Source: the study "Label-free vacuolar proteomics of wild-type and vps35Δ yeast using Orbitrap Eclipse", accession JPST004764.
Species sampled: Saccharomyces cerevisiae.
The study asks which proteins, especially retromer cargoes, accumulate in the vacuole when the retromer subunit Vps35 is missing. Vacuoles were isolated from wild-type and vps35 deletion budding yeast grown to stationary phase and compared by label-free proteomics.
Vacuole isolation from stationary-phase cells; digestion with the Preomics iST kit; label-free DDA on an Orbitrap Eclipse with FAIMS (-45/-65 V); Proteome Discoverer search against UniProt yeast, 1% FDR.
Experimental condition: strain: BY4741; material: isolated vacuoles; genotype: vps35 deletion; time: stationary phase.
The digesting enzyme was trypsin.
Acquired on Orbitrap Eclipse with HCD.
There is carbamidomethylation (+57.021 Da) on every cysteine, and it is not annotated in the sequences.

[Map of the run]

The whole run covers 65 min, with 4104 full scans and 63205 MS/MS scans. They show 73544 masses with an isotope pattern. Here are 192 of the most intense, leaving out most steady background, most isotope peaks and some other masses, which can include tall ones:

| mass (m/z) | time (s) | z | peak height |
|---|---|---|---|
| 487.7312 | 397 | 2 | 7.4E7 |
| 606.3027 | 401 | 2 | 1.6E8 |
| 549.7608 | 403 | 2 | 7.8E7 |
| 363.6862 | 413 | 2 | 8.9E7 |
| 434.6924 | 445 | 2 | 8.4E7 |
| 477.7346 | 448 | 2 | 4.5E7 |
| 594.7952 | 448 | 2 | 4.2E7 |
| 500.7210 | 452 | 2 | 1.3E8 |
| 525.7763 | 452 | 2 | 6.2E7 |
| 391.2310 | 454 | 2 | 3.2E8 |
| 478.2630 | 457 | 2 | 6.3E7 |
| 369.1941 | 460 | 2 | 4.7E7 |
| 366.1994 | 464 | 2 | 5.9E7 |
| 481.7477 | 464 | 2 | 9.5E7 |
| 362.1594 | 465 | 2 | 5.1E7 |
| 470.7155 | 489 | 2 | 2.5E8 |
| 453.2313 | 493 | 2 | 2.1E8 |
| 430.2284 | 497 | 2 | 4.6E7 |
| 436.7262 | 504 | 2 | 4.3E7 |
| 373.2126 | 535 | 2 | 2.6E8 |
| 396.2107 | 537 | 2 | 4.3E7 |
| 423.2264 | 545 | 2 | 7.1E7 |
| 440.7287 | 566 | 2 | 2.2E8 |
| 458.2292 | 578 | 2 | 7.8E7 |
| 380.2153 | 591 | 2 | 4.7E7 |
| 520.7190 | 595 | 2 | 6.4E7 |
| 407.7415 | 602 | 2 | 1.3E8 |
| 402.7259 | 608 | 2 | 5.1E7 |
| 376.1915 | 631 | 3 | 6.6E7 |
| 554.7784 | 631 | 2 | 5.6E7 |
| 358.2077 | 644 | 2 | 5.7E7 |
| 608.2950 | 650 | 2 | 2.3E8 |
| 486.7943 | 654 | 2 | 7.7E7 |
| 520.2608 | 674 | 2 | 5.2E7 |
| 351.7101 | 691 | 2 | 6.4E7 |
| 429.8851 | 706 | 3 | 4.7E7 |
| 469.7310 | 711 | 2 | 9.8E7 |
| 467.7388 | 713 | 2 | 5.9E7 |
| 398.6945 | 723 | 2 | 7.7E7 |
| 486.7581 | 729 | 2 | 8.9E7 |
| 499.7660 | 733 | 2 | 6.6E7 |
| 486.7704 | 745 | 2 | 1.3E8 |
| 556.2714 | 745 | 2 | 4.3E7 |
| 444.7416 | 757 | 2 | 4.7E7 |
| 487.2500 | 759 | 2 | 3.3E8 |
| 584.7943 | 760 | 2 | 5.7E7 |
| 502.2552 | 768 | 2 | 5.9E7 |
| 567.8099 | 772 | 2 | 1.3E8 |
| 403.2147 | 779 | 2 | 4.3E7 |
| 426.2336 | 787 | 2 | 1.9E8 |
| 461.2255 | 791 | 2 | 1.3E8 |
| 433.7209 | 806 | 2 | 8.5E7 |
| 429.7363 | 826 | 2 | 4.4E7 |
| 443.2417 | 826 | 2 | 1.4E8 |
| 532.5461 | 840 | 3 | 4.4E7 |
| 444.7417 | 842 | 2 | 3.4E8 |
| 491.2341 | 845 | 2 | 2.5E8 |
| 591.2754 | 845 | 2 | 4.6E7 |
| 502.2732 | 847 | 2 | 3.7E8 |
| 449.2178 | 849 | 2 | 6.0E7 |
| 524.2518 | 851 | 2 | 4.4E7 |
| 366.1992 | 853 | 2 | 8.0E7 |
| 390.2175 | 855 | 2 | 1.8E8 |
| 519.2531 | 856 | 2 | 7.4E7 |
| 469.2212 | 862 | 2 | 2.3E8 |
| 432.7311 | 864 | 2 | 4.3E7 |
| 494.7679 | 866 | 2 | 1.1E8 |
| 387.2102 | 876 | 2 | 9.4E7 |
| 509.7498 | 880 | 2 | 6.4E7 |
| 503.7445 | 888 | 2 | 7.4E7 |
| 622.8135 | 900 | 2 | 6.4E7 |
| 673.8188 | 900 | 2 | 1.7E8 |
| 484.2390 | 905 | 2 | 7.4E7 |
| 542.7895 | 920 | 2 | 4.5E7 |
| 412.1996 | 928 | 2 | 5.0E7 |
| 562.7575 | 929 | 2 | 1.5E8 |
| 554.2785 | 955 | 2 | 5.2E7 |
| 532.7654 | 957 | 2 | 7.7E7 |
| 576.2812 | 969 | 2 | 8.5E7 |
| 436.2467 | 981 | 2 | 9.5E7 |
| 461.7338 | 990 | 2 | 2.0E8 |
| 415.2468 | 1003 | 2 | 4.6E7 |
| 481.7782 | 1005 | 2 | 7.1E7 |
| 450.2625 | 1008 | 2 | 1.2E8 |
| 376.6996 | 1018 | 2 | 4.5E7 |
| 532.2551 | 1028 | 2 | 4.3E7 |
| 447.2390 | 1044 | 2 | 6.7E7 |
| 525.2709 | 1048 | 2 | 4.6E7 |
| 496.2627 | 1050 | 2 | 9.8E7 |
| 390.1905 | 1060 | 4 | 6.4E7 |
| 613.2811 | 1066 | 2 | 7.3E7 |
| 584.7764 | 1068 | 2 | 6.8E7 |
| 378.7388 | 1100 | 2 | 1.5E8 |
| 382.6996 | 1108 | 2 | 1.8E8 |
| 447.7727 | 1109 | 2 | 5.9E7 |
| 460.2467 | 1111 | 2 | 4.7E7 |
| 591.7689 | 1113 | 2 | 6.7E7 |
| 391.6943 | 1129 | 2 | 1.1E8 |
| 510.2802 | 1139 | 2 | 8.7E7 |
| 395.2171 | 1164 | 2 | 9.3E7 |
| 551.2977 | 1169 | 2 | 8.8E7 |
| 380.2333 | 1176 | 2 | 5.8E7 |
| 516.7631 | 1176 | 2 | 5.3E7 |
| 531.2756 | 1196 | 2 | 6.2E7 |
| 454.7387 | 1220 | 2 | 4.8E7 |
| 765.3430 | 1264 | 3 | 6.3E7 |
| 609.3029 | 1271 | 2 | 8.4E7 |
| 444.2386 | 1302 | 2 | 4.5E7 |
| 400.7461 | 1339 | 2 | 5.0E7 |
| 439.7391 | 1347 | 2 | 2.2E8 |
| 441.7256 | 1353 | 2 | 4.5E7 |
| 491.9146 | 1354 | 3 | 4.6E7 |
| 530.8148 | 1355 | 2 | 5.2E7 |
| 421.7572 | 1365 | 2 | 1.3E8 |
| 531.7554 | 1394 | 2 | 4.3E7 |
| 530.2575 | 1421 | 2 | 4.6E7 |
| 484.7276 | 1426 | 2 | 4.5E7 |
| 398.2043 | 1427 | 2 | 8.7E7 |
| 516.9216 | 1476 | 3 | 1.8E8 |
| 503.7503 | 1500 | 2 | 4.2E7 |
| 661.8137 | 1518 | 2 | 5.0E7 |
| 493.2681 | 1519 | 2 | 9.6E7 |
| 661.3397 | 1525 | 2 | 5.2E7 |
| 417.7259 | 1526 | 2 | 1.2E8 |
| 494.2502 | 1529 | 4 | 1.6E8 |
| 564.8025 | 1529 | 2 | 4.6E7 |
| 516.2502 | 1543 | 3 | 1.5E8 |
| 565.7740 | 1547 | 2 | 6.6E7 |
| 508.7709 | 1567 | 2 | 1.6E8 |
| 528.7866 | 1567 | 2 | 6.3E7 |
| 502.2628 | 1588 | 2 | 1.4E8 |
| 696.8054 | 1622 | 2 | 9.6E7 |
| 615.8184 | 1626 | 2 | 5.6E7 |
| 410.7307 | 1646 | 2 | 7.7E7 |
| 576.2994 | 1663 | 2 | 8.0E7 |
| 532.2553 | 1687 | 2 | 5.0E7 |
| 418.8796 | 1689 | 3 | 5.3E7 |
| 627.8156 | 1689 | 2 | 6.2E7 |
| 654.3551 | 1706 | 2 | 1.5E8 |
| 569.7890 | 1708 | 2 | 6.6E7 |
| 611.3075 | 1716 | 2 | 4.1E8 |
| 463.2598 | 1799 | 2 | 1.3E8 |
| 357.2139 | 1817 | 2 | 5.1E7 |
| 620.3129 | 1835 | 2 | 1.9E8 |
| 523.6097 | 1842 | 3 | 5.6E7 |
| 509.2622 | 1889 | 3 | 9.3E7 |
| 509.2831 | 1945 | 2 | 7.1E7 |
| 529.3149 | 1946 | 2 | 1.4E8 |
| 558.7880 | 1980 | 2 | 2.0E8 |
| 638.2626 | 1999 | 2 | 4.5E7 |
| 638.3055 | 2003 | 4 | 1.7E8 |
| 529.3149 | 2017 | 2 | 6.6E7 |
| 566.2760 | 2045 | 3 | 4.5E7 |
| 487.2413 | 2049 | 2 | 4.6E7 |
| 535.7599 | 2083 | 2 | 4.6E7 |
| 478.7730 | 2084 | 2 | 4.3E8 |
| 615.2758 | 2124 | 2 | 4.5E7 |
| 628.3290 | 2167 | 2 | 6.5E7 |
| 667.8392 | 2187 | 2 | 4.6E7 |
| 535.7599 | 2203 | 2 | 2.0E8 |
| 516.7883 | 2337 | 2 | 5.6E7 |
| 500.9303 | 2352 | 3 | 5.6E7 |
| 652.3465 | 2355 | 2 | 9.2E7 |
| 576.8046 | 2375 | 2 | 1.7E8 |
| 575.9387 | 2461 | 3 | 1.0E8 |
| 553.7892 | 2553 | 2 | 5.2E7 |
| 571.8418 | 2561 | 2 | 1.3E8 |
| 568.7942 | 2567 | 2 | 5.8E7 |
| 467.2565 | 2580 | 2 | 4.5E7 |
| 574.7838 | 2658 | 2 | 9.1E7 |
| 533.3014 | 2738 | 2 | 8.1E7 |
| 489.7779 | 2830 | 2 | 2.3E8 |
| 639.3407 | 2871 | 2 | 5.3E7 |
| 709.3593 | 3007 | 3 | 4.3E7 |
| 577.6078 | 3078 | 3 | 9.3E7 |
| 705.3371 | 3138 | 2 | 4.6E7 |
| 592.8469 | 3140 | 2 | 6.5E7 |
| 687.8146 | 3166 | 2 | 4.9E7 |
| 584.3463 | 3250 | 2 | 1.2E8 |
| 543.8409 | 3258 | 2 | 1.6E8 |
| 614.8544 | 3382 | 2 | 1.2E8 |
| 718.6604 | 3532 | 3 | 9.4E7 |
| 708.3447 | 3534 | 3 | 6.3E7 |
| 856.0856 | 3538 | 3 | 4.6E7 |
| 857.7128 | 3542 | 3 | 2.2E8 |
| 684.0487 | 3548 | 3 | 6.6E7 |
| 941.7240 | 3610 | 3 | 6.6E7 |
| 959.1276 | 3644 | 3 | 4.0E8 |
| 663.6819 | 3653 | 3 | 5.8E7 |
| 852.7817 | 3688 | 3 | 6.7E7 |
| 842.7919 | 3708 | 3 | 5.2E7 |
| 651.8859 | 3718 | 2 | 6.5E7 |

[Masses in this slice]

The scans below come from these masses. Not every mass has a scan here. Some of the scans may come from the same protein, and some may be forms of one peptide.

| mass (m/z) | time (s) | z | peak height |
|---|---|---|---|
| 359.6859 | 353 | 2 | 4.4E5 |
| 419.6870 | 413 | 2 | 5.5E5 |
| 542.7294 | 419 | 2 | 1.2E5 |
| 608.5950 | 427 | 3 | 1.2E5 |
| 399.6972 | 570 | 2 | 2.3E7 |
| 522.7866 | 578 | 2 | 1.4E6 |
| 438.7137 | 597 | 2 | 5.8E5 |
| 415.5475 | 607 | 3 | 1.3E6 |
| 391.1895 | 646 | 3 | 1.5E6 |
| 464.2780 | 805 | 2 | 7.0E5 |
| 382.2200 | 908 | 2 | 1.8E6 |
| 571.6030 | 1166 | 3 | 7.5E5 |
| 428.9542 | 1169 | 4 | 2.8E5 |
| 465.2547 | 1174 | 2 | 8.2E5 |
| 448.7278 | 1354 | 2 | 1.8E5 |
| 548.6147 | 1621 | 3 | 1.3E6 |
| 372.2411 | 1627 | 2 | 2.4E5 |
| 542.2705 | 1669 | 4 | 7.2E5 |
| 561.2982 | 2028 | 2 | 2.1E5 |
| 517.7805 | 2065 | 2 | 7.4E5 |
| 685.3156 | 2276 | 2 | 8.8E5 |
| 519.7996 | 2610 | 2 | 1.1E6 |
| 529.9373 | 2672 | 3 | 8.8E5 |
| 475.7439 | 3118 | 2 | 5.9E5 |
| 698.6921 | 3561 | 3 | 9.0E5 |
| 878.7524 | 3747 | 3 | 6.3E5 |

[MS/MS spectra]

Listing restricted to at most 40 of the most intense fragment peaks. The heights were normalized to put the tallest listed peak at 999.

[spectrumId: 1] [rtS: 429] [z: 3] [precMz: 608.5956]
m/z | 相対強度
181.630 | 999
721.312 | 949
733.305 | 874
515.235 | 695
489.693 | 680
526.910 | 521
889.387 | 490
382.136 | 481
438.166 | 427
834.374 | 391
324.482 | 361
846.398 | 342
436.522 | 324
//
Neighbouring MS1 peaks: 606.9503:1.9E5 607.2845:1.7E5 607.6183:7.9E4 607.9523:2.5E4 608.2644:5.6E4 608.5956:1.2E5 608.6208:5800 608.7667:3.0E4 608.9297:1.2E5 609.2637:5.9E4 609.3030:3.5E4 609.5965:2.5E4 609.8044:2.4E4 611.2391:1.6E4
Best hit: MNHEQNSHIANDEER, weak, 60%
Source protein: U1 SNP1-associating protein 1 (USA1, Q03714), if the peptide is right
Matched peaks:
- 721.312: y12 2+
- 733.305: y6
- 489.693: b8 2+
- 846.398: y7

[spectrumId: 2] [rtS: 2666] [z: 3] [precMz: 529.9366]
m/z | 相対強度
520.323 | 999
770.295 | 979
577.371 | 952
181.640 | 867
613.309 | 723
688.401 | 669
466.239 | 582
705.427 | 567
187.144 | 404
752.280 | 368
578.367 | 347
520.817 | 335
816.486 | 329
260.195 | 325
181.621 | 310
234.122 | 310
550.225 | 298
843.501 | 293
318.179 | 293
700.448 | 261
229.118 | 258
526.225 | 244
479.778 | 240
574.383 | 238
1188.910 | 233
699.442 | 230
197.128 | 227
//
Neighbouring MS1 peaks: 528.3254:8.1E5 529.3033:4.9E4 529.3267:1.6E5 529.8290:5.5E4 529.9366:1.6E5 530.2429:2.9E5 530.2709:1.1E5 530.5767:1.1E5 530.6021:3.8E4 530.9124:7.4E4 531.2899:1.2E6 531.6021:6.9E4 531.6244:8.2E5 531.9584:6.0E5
Best hit: EDHSVSDLQGFIIK, strong, 90%
Source protein: U1 SNP1-associating protein 1 (USA1, Q03714)
Matched peaks:
- 770.295: b7
- 577.371: y5
- 688.401: y6-NH3
- 705.427: y6
- 187.144: y3 2+
- 752.280: b7-H2O
- 260.195: y2
- 550.225: b5-H2O
- 318.179: internal GFI
- 229.118: internal DL
- 526.225: b10-NH3 2+

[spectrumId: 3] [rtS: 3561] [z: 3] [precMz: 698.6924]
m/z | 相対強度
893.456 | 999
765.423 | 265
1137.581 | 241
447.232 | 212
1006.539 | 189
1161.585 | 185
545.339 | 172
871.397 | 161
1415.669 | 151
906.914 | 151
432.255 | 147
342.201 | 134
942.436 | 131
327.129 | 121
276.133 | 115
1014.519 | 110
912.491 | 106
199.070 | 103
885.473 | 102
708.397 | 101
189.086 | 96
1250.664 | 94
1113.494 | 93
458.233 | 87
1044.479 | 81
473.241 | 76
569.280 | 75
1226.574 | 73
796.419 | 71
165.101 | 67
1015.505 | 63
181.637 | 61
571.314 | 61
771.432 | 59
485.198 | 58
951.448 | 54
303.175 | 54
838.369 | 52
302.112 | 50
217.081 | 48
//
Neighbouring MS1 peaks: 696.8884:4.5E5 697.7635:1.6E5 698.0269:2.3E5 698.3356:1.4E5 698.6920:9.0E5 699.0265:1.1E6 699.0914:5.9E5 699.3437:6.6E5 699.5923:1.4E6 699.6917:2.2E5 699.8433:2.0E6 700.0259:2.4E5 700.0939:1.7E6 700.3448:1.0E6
Best hit: DTQSAIDLLMIPNLHEQR, strong, 90%
Source protein: U1 SNP1-associating protein 1 (USA1, Q03714)
Matched peaks:
- 893.456: y7
- 1137.581: y9
- 447.232: y7 2+
- 1006.539: y8
- 342.201: internal IDL
- 327.129: b3-H2O
- 199.070: b2-H2O
- 189.086: a2
- 1250.664: y10
- 473.241: internal DLLM
- 569.280: y4
- 485.198: b5-H2O
- 303.175: y2
- 217.081: b2

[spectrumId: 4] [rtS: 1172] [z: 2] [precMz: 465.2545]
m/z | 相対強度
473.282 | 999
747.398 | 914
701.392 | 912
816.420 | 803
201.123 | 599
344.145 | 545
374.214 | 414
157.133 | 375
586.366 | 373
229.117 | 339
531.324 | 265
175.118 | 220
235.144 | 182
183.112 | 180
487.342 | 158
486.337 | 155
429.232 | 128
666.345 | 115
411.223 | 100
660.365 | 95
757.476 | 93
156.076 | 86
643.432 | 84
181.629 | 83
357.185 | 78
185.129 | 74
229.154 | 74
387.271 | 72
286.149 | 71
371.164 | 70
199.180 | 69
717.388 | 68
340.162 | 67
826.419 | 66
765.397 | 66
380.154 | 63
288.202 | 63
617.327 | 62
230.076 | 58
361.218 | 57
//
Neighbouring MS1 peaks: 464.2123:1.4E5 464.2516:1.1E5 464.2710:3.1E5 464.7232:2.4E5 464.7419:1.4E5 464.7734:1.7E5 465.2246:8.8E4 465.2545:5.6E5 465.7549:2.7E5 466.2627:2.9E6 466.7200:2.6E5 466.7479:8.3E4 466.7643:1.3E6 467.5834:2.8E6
Best hit: LDDIVAQR, very strong, 99%
Source protein: U1 SNP1-associating protein 1 (USA1, Q03714)
Matched peaks:
- 473.282: y4
- 701.392: y6
- 816.420: y7
- 201.123: a2
- 344.145: b3
- 374.214: y3
- 586.366: y5
- 229.117: b2
- 175.118: y1
- 357.185: y3-NH3
- 286.149: y2-NH3

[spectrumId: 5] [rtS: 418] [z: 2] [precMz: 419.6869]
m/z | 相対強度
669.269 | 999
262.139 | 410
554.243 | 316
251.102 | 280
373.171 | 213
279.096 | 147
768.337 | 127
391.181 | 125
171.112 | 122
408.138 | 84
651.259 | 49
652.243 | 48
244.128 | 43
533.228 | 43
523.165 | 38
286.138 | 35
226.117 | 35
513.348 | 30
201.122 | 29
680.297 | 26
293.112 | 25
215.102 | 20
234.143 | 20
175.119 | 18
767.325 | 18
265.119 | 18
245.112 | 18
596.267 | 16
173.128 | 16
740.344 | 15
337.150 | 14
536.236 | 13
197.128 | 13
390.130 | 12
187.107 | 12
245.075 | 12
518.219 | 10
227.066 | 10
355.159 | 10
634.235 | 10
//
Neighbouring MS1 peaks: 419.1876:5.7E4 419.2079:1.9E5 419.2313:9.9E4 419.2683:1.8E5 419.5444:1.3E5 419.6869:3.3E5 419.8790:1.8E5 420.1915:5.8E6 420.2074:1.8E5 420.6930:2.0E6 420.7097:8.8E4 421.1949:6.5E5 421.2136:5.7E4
Best hit: no peptide assigned
Part of the spectrum fits: AVDYEDK [z=2] - b2 171.112, y2 262.139, b3 286.138, y3 391.181, y4 554.243, y5 669.269, y6 768.337

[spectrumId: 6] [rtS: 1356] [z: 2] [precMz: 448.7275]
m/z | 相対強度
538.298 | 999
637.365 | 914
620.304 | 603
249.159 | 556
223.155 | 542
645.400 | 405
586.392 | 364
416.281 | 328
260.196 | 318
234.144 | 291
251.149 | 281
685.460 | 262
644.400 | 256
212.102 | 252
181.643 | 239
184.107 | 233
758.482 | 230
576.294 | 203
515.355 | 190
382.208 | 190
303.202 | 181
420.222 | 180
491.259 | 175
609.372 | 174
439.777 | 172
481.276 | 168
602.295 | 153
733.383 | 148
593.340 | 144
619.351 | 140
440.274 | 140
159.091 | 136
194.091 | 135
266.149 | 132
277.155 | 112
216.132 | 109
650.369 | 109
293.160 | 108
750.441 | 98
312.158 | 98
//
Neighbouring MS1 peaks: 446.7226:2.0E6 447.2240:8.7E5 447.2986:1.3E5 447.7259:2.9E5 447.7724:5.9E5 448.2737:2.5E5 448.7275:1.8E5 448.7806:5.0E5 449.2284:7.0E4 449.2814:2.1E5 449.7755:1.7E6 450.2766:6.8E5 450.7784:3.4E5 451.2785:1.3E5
Best hit: YIEAWSK, very strong, 99%
Source protein: Calcium-channel protein CCH1 (CCH1, P50077)
Matched peaks:
- 620.304: y5
- 249.159: a2
- 234.144: y2
- 420.222: y3
- 491.259: y4
- 602.295: y5-H2O
- 733.383: y6
- 159.091: imm. W
- 277.155: b2
- 216.132: y2-H2O

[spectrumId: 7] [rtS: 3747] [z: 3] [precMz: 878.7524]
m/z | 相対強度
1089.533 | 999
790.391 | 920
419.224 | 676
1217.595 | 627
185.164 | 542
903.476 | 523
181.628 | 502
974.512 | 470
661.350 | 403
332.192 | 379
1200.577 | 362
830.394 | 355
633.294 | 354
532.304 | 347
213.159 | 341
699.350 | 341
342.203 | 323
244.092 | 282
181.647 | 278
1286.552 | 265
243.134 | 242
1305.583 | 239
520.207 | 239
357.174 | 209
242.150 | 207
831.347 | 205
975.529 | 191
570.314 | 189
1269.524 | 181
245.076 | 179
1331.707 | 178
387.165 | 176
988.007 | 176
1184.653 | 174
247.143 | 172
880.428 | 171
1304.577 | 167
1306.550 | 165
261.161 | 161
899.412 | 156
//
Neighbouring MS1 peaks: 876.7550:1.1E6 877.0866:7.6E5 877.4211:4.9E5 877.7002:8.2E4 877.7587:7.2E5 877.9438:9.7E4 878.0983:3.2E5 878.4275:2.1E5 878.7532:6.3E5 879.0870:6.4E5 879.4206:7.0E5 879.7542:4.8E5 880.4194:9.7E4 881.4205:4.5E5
Best hit: VLELDEMSNGSEIQDALEEISGQK, very strong, 99%
Source protein: Glutaredoxin-2 (GRX2, P17695)
Matched peaks:
- 1089.533: y10
- 790.391: y7
- 419.224: y4
- 1217.595: y11
- 185.164: a2
- 903.476: y8
- 974.512: y9
- 661.350: y6
- 332.192: y3
- 1200.577: y11-NH3
- 830.394: b7
- 532.304: y5
- 213.159: b2
- 699.350: b6
- 342.203: b3
- 244.092: internal QD
- 1286.552: b12-H2O
- 243.134: internal LE
- 1305.583: b12 13C
- 357.174: internal IQD
- 242.150: internal IQ
- 570.314: b5
- 245.076: internal DE
- 1304.577: b12
- 899.412: b8-H2O

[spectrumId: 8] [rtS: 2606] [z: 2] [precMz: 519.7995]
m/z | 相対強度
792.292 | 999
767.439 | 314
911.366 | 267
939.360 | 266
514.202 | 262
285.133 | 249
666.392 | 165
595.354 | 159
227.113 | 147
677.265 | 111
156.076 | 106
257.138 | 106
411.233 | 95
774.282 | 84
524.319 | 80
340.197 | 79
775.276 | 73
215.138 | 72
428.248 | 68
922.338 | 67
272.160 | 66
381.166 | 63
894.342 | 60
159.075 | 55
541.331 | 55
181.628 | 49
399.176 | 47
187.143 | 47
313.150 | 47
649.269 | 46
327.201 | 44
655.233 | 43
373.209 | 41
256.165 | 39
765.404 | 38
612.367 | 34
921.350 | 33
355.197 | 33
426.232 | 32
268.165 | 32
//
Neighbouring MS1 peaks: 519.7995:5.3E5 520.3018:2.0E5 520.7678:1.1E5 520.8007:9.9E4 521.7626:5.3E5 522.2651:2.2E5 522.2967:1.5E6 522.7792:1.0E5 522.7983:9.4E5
Best hit: no reliable match

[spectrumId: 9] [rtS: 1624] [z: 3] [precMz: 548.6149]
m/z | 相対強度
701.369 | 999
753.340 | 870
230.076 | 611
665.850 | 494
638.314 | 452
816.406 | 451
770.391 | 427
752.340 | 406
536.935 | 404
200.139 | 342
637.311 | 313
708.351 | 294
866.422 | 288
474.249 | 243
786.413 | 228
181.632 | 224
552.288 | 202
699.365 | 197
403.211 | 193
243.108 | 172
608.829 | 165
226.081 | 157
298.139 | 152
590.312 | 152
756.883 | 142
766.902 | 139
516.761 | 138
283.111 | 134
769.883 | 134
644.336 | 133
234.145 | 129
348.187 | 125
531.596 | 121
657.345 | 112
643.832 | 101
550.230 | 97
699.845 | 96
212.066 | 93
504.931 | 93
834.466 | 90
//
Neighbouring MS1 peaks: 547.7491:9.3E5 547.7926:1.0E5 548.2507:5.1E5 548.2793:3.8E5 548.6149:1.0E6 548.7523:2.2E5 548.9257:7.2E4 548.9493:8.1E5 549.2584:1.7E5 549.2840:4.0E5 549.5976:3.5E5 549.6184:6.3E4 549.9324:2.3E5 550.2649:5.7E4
Best hit: NQANIERDILENSK, very strong, 99%
Source protein: Copper transport protein CTR1 (CTR1, P49573)
Matched peaks:
- 701.369: y12 2+
- 665.850: y11 2+
- 552.288: y9 2+
- 243.108: b2
- 608.829: y10 2+
- 226.081: b2-NH3
- 590.312: y5
- 756.883: y13-NH3 2+
- 234.145: y2
- 348.187: y3
Apparently also in the isolation window: DNIDYAPMR [z=2] - b2 230.076, y3 403.211, y4 474.249, y5 637.311, y6 752.340

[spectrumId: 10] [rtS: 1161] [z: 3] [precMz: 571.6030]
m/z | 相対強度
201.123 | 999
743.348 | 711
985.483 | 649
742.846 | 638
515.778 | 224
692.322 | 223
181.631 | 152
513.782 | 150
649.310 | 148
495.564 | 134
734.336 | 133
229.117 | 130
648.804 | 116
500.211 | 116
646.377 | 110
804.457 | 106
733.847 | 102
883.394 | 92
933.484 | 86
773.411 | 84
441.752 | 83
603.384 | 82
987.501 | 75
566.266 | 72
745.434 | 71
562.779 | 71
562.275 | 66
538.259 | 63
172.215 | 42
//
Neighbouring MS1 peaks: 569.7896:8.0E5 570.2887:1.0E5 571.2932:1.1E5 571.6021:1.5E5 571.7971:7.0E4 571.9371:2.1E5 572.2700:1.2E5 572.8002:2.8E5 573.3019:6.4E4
Best hit: DITSSSHPDSNHFIR, strong, 90%
Source protein: U1 SNP1-associating protein 1 (USA1, Q03714)
Matched peaks:
- 201.123: a2
- 743.348: y13 2+ 13C
- 985.483: y8
- 742.846: y13 2+
- 692.322: y12 2+
- 649.310: y11 2+ 13C
- 495.564: y13 3+
- 734.336: y13-NH3 2+
- 229.117: b2
- 648.804: y11 2+
- 733.847: y13-H2O 2+
- 773.411: y6

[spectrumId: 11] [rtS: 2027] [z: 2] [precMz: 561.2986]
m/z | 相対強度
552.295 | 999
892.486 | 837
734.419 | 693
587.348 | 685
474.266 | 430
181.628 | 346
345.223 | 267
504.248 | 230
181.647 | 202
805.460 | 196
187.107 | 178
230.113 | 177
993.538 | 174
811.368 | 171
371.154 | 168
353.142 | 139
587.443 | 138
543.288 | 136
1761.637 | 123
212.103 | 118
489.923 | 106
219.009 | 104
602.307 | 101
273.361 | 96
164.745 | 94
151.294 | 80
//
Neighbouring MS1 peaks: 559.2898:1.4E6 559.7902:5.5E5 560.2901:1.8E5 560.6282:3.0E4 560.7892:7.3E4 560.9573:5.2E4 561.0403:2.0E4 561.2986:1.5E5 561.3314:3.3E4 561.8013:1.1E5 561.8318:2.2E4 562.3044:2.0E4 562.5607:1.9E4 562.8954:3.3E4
Best hit: QTSAFIEGLR, very strong, 99%
Source protein: BEM1-interacting protein 2 (BOI2, P39969)
Matched peaks:
- 552.295: p-H2O 2+
- 892.486: y8
- 734.419: y6
- 587.348: y5
- 474.266: y4
- 345.223: y3
- 805.460: y7
- 230.113: b2
- 993.538: y9
- 371.154: b4-NH3
- 212.103: b2-H2O

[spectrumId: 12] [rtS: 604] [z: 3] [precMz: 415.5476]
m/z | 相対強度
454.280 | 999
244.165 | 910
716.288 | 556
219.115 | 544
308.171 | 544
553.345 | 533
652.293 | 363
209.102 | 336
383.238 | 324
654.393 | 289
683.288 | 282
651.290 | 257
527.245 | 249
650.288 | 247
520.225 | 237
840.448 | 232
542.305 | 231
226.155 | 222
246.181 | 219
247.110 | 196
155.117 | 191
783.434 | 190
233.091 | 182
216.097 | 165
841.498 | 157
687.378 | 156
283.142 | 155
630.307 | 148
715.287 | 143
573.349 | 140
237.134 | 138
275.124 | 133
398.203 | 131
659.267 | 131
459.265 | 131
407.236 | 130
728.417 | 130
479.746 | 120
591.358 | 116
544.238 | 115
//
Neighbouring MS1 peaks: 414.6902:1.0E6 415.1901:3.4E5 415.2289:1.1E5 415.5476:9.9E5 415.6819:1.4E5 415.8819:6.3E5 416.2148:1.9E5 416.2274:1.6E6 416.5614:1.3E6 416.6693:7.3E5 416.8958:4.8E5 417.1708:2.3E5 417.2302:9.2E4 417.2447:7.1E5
Best hit: M(ox)VSQETVAHVK, very strong, 99%
Source protein: Glutaredoxin-2 (GRX2, P17695)
Matched peaks:
- 454.280: y4
- 219.115: a2
- 308.171: internal VAH
- 553.345: y5
- 383.238: y3
- 654.393: y6
- 527.245: b5-CH4SO
- 246.181: y2
- 247.110: b2
- 783.434: y7
- 398.203: b4-CH4SO
- 407.236: internal VAHV

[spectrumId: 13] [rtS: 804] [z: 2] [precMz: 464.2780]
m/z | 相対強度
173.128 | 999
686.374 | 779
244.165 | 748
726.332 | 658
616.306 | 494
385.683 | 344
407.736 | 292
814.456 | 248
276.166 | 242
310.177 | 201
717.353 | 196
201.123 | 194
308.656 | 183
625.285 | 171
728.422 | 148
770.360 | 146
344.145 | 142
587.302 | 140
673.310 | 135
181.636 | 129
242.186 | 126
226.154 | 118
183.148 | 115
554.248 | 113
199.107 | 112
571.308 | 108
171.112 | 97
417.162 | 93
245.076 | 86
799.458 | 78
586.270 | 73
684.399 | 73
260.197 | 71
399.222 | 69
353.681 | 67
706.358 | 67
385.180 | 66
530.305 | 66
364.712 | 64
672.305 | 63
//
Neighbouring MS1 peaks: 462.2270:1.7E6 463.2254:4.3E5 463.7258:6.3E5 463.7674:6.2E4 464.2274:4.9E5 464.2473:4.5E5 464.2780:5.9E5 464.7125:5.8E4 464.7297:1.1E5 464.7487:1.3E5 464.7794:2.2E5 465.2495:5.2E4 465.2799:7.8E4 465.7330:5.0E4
Best hit: IKVDEVPK, very strong, 99%
Source protein: Suppressor protein SRP40 (SRP40, P32583)
Matched peaks:
- 686.374: y6
- 244.165: y2
- 407.736: y7 2+
- 814.456: y7
- 344.145: internal VDE
- 587.302: y5
- 242.186: b2
- 226.154: y2-H2O
- 684.399: b6
- 399.222: y7-NH3 2+

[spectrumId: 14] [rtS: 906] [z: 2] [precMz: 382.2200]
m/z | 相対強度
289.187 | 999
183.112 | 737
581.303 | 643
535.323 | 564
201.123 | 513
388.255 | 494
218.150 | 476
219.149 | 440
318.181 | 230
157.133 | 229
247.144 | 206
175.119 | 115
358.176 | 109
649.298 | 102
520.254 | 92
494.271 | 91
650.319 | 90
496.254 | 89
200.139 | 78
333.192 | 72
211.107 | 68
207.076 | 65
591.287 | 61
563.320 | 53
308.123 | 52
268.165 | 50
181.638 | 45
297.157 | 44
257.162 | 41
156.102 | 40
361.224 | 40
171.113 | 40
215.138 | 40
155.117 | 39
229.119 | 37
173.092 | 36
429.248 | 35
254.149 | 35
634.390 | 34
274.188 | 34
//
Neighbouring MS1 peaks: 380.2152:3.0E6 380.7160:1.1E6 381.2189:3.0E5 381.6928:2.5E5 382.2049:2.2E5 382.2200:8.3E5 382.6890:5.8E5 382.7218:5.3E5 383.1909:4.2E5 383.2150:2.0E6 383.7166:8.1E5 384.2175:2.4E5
Best hit: EVFVAAK, very strong, 99%
Source protein: Glutaredoxin-2 (GRX2, P17695)
Matched peaks:
- 289.187: y3
- 535.323: y5
- 201.123: a2
- 388.255: y4
- 218.150: y2
- 219.149: internal VF-CO
- 318.181: internal FVA
- 247.144: internal VF
- 358.176: b3-H2O
- 200.139: y2-H2O
- 211.107: b2-H2O
- 268.165: y5 2+
- 171.113: internal VA
- 229.119: b2
- 634.390: y6

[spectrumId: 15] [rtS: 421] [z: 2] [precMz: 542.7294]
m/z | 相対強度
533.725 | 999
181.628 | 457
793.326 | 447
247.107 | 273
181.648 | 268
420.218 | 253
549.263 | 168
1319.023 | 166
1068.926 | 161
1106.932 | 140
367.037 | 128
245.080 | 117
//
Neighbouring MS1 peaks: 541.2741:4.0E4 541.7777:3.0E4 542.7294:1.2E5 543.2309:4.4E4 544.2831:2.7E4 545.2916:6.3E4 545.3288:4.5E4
Best hit: QYDEEASSR, strong, 90%
Source protein: Protein SIP5 (SIP5, P40210)
Matched peaks:
- 533.725: p-H2O 2+
- 793.326: y7
- 420.218: y4
- 549.263: y5

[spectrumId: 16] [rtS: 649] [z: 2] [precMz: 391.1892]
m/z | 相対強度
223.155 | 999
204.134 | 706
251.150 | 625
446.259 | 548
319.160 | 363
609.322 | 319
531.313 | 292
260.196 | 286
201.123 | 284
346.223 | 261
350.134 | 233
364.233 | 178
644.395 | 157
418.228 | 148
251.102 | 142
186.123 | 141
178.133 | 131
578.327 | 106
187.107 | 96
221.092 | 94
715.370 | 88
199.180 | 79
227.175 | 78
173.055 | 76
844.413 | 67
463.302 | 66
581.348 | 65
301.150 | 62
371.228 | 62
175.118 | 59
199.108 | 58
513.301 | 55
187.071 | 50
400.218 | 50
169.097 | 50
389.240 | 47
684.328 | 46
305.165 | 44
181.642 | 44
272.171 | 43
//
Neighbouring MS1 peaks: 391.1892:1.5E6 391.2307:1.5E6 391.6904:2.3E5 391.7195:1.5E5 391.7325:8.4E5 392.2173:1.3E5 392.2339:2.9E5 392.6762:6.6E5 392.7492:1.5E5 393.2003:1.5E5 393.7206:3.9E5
Best hit: GDYGEIK, moderate, 70%
Source protein: U1 SNP1-associating protein 1 (USA1, Q03714), if the peptide is right
Matched peaks:
- 446.259: y4
- 609.322: y5
- 260.196: y2
- 173.055: b2
- 371.228: y3-H2O
- 389.240: y3
- 305.165: y5 2+
Apparently also in the isolation window: HIIVDGK [z=2] - y2 204.134, b2 251.150, y3 319.160, b3 364.233, y4 418.228, b4 463.302, y5 531.313, b5 578.327, y6 644.395

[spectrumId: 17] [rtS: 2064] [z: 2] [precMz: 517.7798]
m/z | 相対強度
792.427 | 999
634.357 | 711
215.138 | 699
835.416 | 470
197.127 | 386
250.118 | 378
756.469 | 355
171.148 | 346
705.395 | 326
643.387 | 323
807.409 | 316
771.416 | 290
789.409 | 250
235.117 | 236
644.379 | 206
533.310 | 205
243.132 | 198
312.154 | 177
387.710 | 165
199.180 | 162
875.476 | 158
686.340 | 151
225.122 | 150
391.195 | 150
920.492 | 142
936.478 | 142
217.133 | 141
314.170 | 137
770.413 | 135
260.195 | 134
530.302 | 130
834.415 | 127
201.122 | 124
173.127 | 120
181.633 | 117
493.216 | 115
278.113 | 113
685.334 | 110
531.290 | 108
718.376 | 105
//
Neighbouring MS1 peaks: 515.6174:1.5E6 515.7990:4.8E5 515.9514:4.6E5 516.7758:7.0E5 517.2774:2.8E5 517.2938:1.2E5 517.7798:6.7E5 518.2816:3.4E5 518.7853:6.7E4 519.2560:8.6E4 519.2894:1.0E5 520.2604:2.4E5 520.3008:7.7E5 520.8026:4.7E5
Best hit: ELSATCLLK, very strong, 99%
Source protein: U1 SNP1-associating protein 1 (USA1, Q03714)
Matched peaks:
- 792.427: y7
- 634.357: y5
- 215.138: a2
- 705.395: y6
- 533.310: y4
- 243.132: b2
- 312.154: b3-H2O
- 387.710: y7-H2O 2+
- 225.122: b2-H2O
- 260.195: y2

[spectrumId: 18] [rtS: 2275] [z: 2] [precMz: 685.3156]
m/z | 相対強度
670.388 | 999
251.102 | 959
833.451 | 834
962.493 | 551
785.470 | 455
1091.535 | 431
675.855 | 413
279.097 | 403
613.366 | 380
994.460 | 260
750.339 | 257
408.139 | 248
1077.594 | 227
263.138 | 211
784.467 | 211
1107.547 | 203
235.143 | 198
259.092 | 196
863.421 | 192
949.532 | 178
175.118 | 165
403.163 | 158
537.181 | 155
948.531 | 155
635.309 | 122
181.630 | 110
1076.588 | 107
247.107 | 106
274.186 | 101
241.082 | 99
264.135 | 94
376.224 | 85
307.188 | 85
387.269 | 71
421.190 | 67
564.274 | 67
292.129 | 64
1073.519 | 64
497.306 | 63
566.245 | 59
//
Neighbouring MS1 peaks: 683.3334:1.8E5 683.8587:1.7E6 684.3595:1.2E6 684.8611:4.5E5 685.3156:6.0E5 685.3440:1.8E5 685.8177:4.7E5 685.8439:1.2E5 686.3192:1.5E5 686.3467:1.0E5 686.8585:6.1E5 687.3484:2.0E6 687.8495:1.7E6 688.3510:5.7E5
Best hit: DYEEYGPEIVR, very strong, 99%
Source protein: Actin-related protein 3 (ARP3, P47117)
Matched peaks:
- 670.388: y6
- 251.102: a2
- 833.451: y7
- 962.493: y8
- 1091.535: y9
- 279.097: b2
- 613.366: y5
- 408.139: b3
- 259.092: internal EE
- 175.118: y1
- 537.181: b4
- 274.186: y2
- 241.082: internal EE-H2O
- 307.188: y5 2+
- 387.269: y3
- 1073.519: y9-H2O
Apparently also in the isolation window: YVIMIDAGSTGSR [z=2] - b2 263.138, b3 376.224, y6 564.274, y7 635.309, y8 750.339, y9 863.421, y10 994.460, y11 1107.547

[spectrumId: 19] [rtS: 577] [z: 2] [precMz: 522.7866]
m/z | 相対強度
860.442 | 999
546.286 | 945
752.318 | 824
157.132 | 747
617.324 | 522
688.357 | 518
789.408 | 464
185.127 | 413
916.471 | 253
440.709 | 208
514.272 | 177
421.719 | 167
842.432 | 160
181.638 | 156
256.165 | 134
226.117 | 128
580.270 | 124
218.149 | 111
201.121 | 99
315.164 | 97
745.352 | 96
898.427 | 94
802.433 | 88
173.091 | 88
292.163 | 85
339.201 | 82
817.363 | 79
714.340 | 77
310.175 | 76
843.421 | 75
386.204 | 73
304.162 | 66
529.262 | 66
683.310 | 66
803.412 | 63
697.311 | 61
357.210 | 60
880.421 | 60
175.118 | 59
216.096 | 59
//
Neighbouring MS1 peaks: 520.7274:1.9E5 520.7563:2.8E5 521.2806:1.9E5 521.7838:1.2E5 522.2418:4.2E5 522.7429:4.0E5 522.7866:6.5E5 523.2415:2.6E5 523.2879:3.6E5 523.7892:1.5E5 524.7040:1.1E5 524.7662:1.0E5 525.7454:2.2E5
Best hit: AIATAAPSNTK, very strong, 99%
Source protein: Actin-related protein 3 (ARP3, P47117)
Matched peaks:
- 860.442: y9
- 546.286: y5
- 157.132: a2
- 617.324: y6
- 688.357: y7
- 789.408: y8
- 185.127: b2
- 514.272: p-NH3 2+
- 421.719: y9-H2O 2+
- 842.432: y9-H2O
- 256.165: b3
- 315.164: internal ATAA
- 173.091: internal AT
- 339.201: b4-H2O
- 843.421: y9-NH3
- 386.204: y8-H2O 2+
- 529.262: y5-NH3
- 357.210: b4
- 216.096: internal NT

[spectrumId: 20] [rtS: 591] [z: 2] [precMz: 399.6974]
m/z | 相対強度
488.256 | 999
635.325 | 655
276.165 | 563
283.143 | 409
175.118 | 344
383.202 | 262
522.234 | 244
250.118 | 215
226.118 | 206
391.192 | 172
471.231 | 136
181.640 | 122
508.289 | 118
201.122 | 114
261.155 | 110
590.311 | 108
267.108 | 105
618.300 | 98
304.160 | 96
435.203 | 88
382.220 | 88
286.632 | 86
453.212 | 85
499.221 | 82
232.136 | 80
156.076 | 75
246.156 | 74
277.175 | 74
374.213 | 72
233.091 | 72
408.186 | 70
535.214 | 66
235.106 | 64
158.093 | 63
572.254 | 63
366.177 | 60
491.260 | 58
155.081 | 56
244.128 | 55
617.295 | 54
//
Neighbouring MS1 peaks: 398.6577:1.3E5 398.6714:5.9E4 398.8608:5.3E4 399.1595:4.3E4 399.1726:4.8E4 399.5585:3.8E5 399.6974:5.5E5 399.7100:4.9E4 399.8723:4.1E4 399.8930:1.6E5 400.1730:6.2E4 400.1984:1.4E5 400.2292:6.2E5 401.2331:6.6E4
Best hit: none found

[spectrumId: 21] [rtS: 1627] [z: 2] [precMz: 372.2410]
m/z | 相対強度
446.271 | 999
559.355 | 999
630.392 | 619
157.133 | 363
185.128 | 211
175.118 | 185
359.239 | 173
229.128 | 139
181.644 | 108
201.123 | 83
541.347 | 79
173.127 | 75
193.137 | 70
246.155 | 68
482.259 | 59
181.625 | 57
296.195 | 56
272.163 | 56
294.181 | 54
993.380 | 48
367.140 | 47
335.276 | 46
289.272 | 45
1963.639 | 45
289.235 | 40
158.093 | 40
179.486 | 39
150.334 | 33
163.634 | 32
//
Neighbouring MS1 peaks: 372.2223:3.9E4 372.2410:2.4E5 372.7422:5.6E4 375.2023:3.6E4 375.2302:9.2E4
Best hit: LAISIAR, very strong, 99%
Source protein: Fimbrin (SAC6, P32599)
Matched peaks:
- 446.271: y4
- 559.355: y5
- 630.392: y6
- 157.133: a2
- 185.128: b2
- 175.118: y1
- 359.239: y3
- 229.128: y2-NH3
- 201.123: internal IS
- 541.347: y5-H2O
- 173.127: internal IS-CO
- 246.155: y2
- 158.093: y1-NH3

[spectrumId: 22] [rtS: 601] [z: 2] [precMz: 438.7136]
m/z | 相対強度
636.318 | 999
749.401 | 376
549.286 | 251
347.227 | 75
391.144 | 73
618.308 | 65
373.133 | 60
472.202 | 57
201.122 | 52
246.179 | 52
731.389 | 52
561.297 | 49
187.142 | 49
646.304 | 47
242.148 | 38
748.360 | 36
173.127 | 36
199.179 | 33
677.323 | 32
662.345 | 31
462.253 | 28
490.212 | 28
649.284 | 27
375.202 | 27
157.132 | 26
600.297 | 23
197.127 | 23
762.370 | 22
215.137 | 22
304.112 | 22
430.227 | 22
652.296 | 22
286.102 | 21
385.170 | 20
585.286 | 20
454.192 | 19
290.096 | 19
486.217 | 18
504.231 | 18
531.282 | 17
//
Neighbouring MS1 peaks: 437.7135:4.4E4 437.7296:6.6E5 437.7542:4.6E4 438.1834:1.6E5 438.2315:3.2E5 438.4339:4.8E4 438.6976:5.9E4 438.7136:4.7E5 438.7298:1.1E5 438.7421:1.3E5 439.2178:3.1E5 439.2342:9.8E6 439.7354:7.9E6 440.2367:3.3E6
Best hit: GAAGTWGEK, strong, 90%
Source protein: Suppressor protein SRP40 (SRP40, P32583)
Matched peaks:
- 748.360: y7
- 677.323: y6
Apparently also in the isolation window: GALSSDTVK [z=2] - b3 242.148, y2 246.179, y3 347.227, y4 462.253, y5 549.286, y6 636.318, y7 749.401

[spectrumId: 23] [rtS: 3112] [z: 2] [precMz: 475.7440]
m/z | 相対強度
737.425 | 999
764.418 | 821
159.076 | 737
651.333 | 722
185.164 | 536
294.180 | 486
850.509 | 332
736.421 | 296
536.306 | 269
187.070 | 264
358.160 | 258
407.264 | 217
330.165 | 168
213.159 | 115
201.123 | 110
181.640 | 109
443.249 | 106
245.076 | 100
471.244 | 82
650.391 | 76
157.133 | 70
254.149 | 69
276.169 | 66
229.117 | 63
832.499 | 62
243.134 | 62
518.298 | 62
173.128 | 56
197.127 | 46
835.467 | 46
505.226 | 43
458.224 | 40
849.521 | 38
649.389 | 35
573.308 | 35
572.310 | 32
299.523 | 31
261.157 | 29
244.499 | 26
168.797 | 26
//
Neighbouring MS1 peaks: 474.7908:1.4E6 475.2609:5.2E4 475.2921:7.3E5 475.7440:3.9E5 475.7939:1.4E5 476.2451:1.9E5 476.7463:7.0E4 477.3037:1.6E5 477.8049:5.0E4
Best hit: DALDELFK, very strong, 99%
Source protein: U1 SNP1-associating protein 1 (USA1, Q03714)
Matched peaks:
- 764.418: y6
- 159.076: a2
- 651.333: y5
- 294.180: y2
- 536.306: y4
- 187.070: b2
- 358.160: internal LDE
- 407.264: y3
- 201.123: internal LD-CO
- 245.076: internal DE
- 471.244: internal LDEL
- 276.169: y2-H2O
- 229.117: internal LD
- 243.134: internal EL
- 518.298: y4-H2O
- 505.226: internal DELF
- 261.157: internal LF

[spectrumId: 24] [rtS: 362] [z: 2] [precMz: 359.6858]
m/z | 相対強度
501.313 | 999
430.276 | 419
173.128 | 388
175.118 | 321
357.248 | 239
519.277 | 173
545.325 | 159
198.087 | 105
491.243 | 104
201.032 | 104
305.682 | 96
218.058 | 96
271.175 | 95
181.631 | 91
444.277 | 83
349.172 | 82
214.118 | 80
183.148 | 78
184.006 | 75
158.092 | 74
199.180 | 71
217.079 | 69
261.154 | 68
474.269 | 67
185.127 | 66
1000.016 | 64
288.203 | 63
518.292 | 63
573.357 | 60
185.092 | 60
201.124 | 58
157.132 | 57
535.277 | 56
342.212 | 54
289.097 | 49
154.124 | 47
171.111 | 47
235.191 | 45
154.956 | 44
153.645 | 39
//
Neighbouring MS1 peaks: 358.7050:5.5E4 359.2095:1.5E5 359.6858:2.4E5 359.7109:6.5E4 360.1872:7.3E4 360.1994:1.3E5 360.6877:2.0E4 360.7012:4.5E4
Best hit: GCAAALR, weak, 55%
Source protein: Adenosylhomocysteinase (SAH1, P39954), if the peptide is right
Matched peaks:
- 501.313: y5
- 430.276: y4
- 175.118: y1
- 218.058: b2
- 271.175: y2-NH3
- 214.118: internal AAA
- 158.092: y1-NH3
- 185.127: internal AL
- 288.203: y2
- 157.132: internal AL-CO
- 342.212: y3-NH3
- 289.097: b3

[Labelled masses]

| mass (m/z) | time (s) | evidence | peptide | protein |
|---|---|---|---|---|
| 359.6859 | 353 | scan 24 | GCAAALR (uncertain) | SAH1, if the peptide is right |
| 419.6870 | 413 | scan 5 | unknown | - |
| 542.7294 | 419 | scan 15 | QYDEEASSR | SIP5 |
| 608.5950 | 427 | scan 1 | MNHEQNSHIANDEER (uncertain) | USA1, if the peptide is right |
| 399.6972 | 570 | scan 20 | unknown | - |
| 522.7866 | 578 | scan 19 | AIATAAPSNTK | ARP3 |
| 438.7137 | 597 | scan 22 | GAAGTWGEK | SRP40 |
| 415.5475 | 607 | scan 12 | M(ox)VSQETVAHVK | GRX2 |
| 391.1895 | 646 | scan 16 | GDYGEIK (uncertain) | USA1, if the peptide is right |
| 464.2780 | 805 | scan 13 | IKVDEVPK | SRP40 |
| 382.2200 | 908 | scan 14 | EVFVAAK | GRX2 |
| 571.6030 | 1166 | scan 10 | DITSSSHPDSNHFIR | USA1 |
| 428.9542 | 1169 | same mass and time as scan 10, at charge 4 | DITSSSHPDSNHFIR | USA1 |
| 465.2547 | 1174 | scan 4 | LDDIVAQR | USA1 |
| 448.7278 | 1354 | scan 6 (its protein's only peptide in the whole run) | YIEAWSK | CCH1 (rests on one peptide) |
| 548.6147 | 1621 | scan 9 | NQANIERDILENSK | CTR1 |
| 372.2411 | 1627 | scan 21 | LAISIAR | SAC6 |
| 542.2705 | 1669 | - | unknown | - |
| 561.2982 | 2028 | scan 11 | QTSAFIEGLR | BOI2 |
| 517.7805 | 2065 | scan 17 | ELSATCLLK | USA1 |
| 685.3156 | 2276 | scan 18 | DYEEYGPEIVR | ARP3 |
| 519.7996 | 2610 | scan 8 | unknown | - |
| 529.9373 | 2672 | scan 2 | EDHSVSDLQGFIIK | USA1 |
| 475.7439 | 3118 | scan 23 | DALDELFK | USA1 |
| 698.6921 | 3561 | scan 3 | DTQSAIDLLMIPNLHEQR | USA1 |
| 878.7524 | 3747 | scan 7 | VLELDEMSNGSEIQDALEEISGQK | GRX2 |

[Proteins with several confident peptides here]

- Scans 2, 3, 4, 10, 17 and 23: 6 peptides of U1 SNP1-associating protein 1 (USA1, Q03714). These scans cover residues 85-108, 189-202, 628-645, 681-688 and 787-794 of its 838 residues. Scans 1 and 16 may belong here too.
- Scans 7, 12 and 14: 3 peptides of Glutaredoxin-2 (GRX2, P17695). These scans cover residues 35-45, 52-58 and 84-107 of its 143 residues.
- Scans 13 and 22: 2 peptides of Suppressor protein SRP40 (SRP40, P32583). These scans cover residues 6-13 and 357-365 of its 406 residues.
- Scans 18 and 19: 2 peptides of Actin-related protein 3 (ARP3, P47117). These scans cover residues 35-45 and 431-441 of its 449 residues.